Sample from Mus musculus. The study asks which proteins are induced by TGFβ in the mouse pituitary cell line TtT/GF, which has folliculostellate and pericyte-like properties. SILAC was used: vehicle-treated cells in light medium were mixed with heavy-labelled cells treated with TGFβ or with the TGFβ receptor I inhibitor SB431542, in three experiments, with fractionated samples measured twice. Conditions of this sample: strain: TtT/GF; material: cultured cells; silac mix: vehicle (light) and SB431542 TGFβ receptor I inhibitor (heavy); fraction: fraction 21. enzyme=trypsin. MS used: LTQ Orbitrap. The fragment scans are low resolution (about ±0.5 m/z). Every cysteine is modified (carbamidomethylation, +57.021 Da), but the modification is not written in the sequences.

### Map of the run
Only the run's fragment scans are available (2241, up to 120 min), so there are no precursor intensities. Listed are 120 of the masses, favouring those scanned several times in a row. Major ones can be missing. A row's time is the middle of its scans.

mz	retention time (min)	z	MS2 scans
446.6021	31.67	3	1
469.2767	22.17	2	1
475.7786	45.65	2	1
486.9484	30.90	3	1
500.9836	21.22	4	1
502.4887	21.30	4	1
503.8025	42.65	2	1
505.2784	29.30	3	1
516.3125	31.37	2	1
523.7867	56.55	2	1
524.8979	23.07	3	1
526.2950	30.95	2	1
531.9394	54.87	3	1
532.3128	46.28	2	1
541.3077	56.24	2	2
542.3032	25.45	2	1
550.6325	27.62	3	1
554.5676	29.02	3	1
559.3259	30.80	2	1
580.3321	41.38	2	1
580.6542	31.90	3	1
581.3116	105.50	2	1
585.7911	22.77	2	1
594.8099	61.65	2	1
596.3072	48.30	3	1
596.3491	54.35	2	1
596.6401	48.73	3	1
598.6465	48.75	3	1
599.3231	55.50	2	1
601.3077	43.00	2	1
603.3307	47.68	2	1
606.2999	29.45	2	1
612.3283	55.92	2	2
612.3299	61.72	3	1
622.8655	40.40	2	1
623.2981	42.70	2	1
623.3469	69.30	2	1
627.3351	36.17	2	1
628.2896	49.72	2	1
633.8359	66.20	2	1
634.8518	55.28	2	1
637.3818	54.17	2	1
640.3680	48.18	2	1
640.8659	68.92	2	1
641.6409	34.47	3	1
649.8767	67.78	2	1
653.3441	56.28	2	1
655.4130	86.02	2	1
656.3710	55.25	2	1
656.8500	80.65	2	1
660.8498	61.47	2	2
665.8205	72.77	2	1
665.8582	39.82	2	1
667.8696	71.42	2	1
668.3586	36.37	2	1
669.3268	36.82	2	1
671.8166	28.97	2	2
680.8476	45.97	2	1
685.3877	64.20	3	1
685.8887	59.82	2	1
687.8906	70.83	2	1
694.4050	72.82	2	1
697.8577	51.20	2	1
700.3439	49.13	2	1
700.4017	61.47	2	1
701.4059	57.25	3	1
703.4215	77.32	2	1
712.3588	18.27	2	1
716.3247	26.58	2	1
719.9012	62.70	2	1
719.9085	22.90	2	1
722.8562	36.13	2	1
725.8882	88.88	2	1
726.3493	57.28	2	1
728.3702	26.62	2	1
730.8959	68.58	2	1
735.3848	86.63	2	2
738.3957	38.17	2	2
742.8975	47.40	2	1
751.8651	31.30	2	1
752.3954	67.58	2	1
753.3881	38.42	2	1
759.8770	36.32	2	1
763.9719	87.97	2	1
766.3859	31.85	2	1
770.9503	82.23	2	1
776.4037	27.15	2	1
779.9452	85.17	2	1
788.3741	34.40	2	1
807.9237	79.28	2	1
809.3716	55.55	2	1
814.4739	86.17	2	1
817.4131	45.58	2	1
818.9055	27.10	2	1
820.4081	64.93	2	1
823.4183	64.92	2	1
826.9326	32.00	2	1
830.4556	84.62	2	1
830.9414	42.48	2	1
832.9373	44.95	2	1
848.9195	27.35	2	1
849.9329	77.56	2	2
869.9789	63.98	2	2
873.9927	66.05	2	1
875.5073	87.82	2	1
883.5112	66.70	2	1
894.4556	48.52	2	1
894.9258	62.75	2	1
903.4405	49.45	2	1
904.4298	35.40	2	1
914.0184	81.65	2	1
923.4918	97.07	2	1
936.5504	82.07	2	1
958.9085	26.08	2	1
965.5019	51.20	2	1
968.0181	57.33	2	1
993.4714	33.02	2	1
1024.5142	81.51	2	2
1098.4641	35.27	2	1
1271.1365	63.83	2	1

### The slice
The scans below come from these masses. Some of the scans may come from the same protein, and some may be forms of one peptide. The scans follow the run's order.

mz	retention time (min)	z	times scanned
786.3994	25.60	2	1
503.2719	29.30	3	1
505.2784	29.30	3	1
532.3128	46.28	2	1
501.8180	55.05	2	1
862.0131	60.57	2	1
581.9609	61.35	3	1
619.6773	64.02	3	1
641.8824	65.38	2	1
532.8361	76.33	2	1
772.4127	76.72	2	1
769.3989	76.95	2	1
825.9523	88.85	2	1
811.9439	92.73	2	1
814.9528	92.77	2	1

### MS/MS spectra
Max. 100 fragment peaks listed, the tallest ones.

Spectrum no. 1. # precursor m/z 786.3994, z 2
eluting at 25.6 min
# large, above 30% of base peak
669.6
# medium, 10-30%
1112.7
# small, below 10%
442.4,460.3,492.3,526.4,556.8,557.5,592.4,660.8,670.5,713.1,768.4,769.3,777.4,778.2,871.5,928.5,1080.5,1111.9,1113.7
Peptide: FSPGAPSGPGPQPNQK[Label:13C(6)] - 99%
Interpreted peaks:
492.3,y4
871.5,y8
1112.7,y11
556.8,y11(2+)
669.6,y14(2+)
460.3,b5
1080.5,b12
442.4,b5-H2O
777.4,precursor-H2O(2+)
1113.7,y11+i

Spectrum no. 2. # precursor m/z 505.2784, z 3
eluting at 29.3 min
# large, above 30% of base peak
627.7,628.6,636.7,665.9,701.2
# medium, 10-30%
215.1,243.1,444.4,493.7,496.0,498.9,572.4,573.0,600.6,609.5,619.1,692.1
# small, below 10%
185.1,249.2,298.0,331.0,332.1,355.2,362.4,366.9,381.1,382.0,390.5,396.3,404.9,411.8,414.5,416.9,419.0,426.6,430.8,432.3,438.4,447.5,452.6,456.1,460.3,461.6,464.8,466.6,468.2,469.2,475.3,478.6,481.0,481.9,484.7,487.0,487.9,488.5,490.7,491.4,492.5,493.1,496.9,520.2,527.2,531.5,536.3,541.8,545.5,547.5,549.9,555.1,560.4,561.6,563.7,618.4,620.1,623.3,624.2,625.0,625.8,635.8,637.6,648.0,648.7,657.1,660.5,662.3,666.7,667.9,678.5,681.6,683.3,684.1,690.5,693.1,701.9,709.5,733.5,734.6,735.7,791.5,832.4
Peptide: IEQSQHLFQIHK[Label:13C(6)] - 98%
Interpreted peaks:
678.5,y5
572.4,y9(2+)
636.7,y10(2+)
701.2,y11(2+)
243.1,b2
681.6,b11(2+)
692.1,y11-H2O(2+)
215.1,a2

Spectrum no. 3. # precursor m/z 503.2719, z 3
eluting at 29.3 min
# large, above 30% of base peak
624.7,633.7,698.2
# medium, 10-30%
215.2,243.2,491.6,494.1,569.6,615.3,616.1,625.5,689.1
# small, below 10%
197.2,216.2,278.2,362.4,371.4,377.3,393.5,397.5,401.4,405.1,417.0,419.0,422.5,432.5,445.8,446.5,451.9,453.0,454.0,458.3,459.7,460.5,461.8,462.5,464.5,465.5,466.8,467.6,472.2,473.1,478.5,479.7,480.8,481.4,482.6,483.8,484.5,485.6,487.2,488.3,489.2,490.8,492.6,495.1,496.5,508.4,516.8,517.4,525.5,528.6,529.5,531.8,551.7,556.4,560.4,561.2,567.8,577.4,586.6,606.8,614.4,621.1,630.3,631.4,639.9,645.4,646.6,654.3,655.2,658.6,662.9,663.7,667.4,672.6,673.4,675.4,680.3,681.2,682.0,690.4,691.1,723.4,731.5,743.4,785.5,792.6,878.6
Against scan 2, this peptide measures about 6.02 Da lighter. Recurring here: that scan's b2. Moved by the same mass, divided by the ion's charge: that scan's y9(2+) to 569.6, y10(2+) to 633.7, y11(2+) to 698.2.
Peptide: IEQSQHLFQIHK - 99%
Interpreted peaks:
393.5,y6(2+)
461.8,y7(2+)
569.6,y9(2+)
633.7,y10(2+)
698.2,y11(2+)
243.2,b2
654.3,y5-H2O
689.1,y11-H2O(2+)
215.2,a2
624.7,y10-H2O(2+) or y10-NH3(2+)
655.2,y5-H2O+i

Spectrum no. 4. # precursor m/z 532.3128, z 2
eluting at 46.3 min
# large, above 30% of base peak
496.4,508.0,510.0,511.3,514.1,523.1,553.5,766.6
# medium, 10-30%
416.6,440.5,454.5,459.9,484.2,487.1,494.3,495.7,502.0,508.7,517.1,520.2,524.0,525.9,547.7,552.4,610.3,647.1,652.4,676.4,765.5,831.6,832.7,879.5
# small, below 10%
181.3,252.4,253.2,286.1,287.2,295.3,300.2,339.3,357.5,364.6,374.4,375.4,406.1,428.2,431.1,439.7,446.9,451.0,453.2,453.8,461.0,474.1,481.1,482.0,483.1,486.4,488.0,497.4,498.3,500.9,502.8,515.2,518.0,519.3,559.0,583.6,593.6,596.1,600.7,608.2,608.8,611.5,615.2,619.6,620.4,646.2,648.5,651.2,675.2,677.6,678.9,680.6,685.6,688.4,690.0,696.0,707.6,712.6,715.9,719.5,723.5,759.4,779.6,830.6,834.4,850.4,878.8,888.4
Peptide: ALLNVVDSAR[Label:13C(6)] - 99%
Interpreted peaks:
181.3,y1
252.4,y2
339.3,y3
454.5,y4
553.5,y5
652.4,y6
766.6,y7
879.5,y8
440.5,y8(2+)
511.3,b5
610.3,b6
494.3,b5-NH3
523.1,precursor-H2O(2+)
611.5,b6+i

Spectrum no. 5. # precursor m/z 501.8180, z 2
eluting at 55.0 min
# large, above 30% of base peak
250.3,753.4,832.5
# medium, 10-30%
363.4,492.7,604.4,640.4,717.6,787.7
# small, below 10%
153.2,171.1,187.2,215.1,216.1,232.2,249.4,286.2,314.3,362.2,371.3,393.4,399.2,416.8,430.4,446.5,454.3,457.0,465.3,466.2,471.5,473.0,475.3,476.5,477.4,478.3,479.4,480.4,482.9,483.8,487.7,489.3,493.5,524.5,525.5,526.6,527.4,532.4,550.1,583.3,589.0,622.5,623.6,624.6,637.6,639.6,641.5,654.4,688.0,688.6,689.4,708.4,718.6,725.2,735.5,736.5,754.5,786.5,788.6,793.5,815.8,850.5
Peptide: AVDLQILPK[Label:13C(6)] - 99%
Interpreted peaks:
250.3,y2
363.4,y3
476.5,y4
604.4,y5
717.6,y6
832.5,y7
171.1,b2
286.2,b3
399.2,b4
527.4,b5
640.4,b6
753.4,b7
850.5,b8
232.2,y2-H2O
622.5,b6-H2O
735.5,b7-H2O
736.5,b7-NH3
492.7,precursor-H2O(2+)
477.4,y4+i
641.5,b6+i
718.6,y6+i
754.5,b7+i

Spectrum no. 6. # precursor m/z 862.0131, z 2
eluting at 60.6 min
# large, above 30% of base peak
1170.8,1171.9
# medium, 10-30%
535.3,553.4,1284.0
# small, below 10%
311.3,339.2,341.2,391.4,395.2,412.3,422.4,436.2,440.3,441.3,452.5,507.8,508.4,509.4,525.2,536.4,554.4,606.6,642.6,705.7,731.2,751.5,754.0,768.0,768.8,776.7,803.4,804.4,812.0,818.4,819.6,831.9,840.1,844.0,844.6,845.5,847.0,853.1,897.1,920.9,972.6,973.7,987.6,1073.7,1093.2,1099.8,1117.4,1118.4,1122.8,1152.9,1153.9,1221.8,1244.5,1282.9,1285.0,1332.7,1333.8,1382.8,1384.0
Peptide: TPAAVLPTPVAVSQPIR[Label:13C(6)] - 99%
Interpreted peaks:
391.4,y3
606.6,y5
776.7,y7
972.6,y9
1170.8,y11
1284.0,y12
642.6,y12(2+)
1382.8,y13
440.3,b5
553.4,b6
751.5,b8
1152.9,y11-H2O
422.4,b5-H2O
535.3,b6-H2O
853.1,precursor-H2O(2+)
441.3,b5+i
536.4,b6-H2O+i
554.4,b6+i
973.7,y9+i
1153.9,y11-H2O+i
1171.9,y11+i
1285.0,y12+i
1384.0,y13+i

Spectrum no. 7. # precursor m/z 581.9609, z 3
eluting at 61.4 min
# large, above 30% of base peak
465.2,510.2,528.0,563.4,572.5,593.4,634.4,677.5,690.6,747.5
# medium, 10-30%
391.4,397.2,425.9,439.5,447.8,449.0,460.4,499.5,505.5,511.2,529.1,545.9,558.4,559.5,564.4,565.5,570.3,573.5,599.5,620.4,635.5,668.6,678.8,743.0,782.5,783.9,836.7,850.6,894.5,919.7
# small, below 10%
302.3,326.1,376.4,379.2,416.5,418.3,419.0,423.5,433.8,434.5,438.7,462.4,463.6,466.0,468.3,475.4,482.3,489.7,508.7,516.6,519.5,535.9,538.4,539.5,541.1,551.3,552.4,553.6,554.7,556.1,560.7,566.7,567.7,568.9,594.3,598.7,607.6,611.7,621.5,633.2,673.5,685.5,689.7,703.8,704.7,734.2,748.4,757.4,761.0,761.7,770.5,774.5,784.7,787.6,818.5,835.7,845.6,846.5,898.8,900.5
Peptide: DHINLPGFCGQNPLR[Label:13C(6)] - 99%
Interpreted peaks:
391.4,y3
505.5,y4
850.6,y7
425.9,y7(2+)
499.5,y8(2+)
593.4,b5
747.5,b7
894.5,b8
447.8,b8(2+)
620.4,b11(2+)
677.5,b12(2+)
782.5,b14(2+)
528.0,y9(2+) or b9(2+)
690.6,y6 or b6
594.3,b5+i
748.4,b7+i

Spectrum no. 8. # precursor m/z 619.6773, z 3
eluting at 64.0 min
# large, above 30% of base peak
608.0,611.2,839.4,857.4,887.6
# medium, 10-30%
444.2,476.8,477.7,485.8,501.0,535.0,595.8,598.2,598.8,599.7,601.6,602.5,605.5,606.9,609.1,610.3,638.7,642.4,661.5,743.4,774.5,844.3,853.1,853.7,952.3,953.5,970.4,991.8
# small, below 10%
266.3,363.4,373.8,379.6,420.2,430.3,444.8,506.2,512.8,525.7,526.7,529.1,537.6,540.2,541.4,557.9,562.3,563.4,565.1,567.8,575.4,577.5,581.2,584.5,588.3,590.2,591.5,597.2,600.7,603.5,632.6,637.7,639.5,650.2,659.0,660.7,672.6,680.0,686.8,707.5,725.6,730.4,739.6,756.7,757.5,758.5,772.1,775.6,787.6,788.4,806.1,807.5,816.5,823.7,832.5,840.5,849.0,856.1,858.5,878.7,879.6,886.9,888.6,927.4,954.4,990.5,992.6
Peptide: DLK[Label:13C(6)]PSNLLINTTCDLK[Label:13C(6)] - 70%; or DLK[Label:13C(6)]PSNLLLNTTCDLK[Label:13C(6)] - 30%
Interpreted peaks, assuming the first:
266.3,y2
541.4,y4
642.4,y5
743.4,y6
857.4,y7
970.4,y8
485.8,y8(2+)
598.8,y10(2+)
661.5,b6
774.5,b7
887.6,b8
444.2,b8(2+)
501.0,b9(2+)
608.0,b11(2+)
659.0,b12(2+)
853.1,b15(2+)
839.4,y7-H2O
787.6,b14-H2O(2+)
775.6,b7+i
840.5,y7-H2O+i
858.5,y7+i
888.6,b8+i

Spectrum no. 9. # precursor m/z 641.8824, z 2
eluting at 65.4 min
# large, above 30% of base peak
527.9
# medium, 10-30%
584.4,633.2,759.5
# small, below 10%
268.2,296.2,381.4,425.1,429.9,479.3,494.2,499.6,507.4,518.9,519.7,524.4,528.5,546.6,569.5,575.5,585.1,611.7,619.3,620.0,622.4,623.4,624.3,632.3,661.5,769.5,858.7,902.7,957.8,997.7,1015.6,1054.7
Peptide: DIPVVHQLLSR[Label:13C(6)] - 99%
Interpreted peaks:
622.4,y5
759.5,y6
858.7,y7
429.9,y7(2+)
1054.7,y9
527.9,y9(2+)
584.4,y10(2+)
425.1,b4
518.9,y9-H2O(2+)
633.2,precursor-H2O(2+)
623.4,y5+i

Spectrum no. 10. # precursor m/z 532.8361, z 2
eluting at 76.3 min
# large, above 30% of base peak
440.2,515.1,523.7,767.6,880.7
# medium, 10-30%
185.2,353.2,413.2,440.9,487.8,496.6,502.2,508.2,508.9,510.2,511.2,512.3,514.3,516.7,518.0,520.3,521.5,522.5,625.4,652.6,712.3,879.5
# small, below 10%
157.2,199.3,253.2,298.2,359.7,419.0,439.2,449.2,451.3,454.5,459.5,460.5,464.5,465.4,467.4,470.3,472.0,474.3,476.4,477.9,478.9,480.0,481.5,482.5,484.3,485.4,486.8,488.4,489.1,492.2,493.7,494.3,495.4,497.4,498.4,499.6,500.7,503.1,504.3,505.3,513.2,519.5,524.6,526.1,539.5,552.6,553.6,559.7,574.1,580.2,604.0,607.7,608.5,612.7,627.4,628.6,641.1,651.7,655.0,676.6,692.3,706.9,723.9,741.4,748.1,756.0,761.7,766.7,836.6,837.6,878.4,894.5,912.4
Peptide: ALIDIVSSLK[Label:13C(6)] - 99%
Interpreted peaks:
353.2,y3
440.2,y4
767.6,y7
880.7,y8
440.9,y8(2+)
185.2,b2
298.2,b3
413.2,b4
625.4,b6
712.3,b7
912.4,b9
894.5,b9-H2O
523.7,precursor-H2O(2+)

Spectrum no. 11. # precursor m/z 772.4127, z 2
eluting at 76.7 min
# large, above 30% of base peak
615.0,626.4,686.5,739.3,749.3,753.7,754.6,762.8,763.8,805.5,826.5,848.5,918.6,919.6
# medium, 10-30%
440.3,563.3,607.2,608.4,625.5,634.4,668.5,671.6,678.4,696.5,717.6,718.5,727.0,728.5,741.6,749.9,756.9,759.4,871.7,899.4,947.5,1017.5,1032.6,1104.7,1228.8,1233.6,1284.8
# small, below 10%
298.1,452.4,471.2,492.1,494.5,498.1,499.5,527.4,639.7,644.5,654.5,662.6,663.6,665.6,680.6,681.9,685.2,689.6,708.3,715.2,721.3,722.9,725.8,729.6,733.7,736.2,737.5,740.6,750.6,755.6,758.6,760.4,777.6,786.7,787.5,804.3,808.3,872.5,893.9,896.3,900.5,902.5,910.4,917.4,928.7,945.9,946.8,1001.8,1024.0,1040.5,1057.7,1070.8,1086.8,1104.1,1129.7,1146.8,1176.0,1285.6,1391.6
Peptide: GDPVASVLSPYFGTK[Label:13C(6)] - 90%
Interpreted peaks:
718.5,y6
805.5,y7
918.6,y8
1104.7,y10
686.5,y13(2+)
527.4,b6
626.4,b7
739.3,b8
826.5,b9
1233.6,b12
1391.6,b14
608.4,b7-H2O
499.5,a6
440.3,b5 or y4-H2O

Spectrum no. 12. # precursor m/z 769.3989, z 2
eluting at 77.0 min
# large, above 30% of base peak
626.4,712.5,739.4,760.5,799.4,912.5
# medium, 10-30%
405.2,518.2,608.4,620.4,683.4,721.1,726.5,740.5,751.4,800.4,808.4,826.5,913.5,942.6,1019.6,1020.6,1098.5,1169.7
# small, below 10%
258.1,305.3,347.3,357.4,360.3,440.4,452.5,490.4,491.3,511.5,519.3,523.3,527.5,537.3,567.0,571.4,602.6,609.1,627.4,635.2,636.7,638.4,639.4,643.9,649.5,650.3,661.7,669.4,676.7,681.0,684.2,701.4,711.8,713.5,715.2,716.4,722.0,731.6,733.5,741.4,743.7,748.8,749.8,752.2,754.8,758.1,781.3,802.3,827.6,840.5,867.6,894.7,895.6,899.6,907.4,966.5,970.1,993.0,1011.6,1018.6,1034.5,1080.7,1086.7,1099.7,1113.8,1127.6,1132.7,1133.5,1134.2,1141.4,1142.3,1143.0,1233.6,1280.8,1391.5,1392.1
Against scan 11, this peptide measures about 6.03 Da lighter. The peaks in common include scan 11's b7, b8, b9 and b12. Shifted by that mass, divided by the ion's charge: that scan's y6 to 712.5, y7 to 799.4, y8 to 912.5, y10 to 1098.5, y13(2+) to 683.4.
Peptide: GDPVASVLSPYFGTK - 99%
Interpreted peaks:
305.3,y3
712.5,y6
799.4,y7
912.5,y8
1011.6,y9
1098.5,y10
1169.7,y11
683.4,y13(2+)
440.4,b5
626.4,b7
739.4,b8
826.5,b9
1086.7,b11
1233.6,b12
781.3,y7-H2O
608.4,b7-H2O
808.4,b9-H2O
760.5,precursor-H2O(2+)
627.4,b7+i
713.5,y6+i
740.5,b8+i
800.4,y7+i
827.6,b9+i
913.5,y8+i

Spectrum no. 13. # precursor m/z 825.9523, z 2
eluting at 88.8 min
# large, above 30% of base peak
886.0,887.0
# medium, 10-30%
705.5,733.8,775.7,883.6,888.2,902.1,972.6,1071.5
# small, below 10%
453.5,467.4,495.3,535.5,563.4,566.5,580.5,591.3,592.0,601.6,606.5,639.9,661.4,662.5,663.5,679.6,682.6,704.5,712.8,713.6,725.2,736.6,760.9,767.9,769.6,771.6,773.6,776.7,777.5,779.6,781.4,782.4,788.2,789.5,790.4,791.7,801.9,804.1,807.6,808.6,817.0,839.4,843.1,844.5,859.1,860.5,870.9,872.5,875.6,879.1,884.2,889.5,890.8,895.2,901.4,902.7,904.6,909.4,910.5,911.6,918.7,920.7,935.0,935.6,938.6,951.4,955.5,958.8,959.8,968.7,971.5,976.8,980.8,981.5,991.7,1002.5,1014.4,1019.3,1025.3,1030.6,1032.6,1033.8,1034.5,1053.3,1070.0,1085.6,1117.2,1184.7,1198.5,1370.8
Peptide: LAGPQLVQMFIGDGAK[Label:13C(6)] - 99%
Interpreted peaks:
453.5,y5
566.5,y6
713.6,y7
844.5,y8
972.6,y9
1071.5,y10
1184.7,y11
705.5,y13(2+)
733.8,y14(2+)
467.4,b5
580.5,b6
679.6,b7
807.6,b8
938.6,b9
1085.6,b10
1370.8,b13
563.4,b6-NH3
789.5,b8-H2O
790.4,b8-H2O+i
808.6,b8+i

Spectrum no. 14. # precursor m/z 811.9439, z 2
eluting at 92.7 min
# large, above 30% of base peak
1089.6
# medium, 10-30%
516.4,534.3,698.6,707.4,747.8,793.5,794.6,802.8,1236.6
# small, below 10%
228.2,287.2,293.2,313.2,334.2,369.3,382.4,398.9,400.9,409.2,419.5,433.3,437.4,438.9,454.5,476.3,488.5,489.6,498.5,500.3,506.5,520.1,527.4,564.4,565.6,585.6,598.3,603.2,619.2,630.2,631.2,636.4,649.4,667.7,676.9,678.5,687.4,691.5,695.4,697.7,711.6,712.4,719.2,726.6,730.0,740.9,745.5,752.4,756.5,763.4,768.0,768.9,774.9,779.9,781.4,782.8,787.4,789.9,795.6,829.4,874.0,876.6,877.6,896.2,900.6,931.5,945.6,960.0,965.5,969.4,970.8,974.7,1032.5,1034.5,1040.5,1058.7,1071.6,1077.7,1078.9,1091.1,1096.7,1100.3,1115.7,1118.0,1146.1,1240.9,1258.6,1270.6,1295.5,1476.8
Peptide: ADSLFPVVSAASIFAK - 99%
Interpreted peaks:
636.4,y6
707.4,y7
1089.6,y11
1236.6,y12
534.3,b5
829.4,b8
1058.7,b11
1258.6,b13
1476.8,b15
1071.6,y11-H2O
369.3,b4-H2O
516.4,b5-H2O
969.4,b10-H2O
802.8,precursor-H2O(2+)

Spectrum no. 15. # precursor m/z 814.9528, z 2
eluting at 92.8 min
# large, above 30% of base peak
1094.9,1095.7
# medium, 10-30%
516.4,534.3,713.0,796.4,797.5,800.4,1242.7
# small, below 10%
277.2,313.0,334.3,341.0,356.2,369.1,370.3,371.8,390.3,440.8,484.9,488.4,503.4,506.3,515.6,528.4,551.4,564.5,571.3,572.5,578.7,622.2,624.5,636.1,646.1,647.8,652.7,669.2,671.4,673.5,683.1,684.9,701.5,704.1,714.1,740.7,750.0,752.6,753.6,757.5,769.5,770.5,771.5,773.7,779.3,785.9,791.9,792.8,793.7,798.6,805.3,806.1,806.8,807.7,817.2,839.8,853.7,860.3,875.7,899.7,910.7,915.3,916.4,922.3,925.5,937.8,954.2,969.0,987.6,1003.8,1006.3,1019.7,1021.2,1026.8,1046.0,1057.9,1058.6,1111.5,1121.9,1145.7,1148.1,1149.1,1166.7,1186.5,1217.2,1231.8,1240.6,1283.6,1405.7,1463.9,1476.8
Relative to scan 14, this peptide measures about 6.02 Da heavier. The peaks in common include that scan's b5, b11 and b15. Shifted by that mass: that scan's y11 to 1095.7, y12 to 1242.7.
Peptide: ADSLFPVVSAASIFAK[Label:13C(6)] - 99%
Interpreted peaks:
571.3,y5
800.4,y8
899.7,y9
1095.7,y11
1242.7,y12
534.3,b5
987.6,b10
1058.6,b11
1405.7,b14
1476.8,b15
624.5,y6-H2O
713.0,y14-H2O(2+)
369.1,b4-H2O
516.4,b5-H2O
1240.6,b13-H2O
506.3,a5
572.5,y5+i

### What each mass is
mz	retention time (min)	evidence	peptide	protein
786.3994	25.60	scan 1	FSPGAPSGPGPQPNQK[Label:13C(6)]	Zyx
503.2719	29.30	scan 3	IEQSQHLFQIHK	Arfip1
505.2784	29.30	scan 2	IEQSQHLFQIHK[Label:13C(6)]	Arfip1
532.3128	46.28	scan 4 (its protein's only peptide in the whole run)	ALLNVVDSAR[Label:13C(6)]	Pld3 (rests on one peptide)
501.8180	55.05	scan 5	AVDLQILPK[Label:13C(6)]	Rpl6
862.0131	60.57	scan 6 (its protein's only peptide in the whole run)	TPAAVLPTPVAVSQPIR[Label:13C(6)]	Afdn (rests on one peptide)
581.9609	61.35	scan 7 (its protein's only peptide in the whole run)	DHINLPGFCGQNPLR[Label:13C(6)]	Pnp (rests on one peptide)
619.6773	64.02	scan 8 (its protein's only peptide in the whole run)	DLK[Label:13C(6)]PSNLLINTTCDLK[Label:13C(6)] (I or L uncertain)	Mapk3 (or a close relative) (rests on one peptide)
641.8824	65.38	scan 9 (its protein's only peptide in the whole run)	DIPVVHQLLSR[Label:13C(6)]	Nmt1 (rests on one peptide)
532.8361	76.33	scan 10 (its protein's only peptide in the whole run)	ALIDIVSSLK[Label:13C(6)]	Fads2 (rests on one peptide)
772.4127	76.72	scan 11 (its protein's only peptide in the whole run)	GDPVASVLSPYFGTK[Label:13C(6)]	Minpp1 (rests on one peptide)
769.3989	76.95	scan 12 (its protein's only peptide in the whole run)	GDPVASVLSPYFGTK	Minpp1 (rests on one peptide)
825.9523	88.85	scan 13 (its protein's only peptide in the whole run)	LAGPQLVQMFIGDGAK[Label:13C(6)]	Psmc3 (rests on one peptide)
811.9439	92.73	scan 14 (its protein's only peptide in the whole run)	ADSLFPVVSAASIFAK	Rnaseh2a (rests on one peptide)
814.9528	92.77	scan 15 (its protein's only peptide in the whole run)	ADSLFPVVSAASIFAK[Label:13C(6)]	Rnaseh2a (rests on one peptide)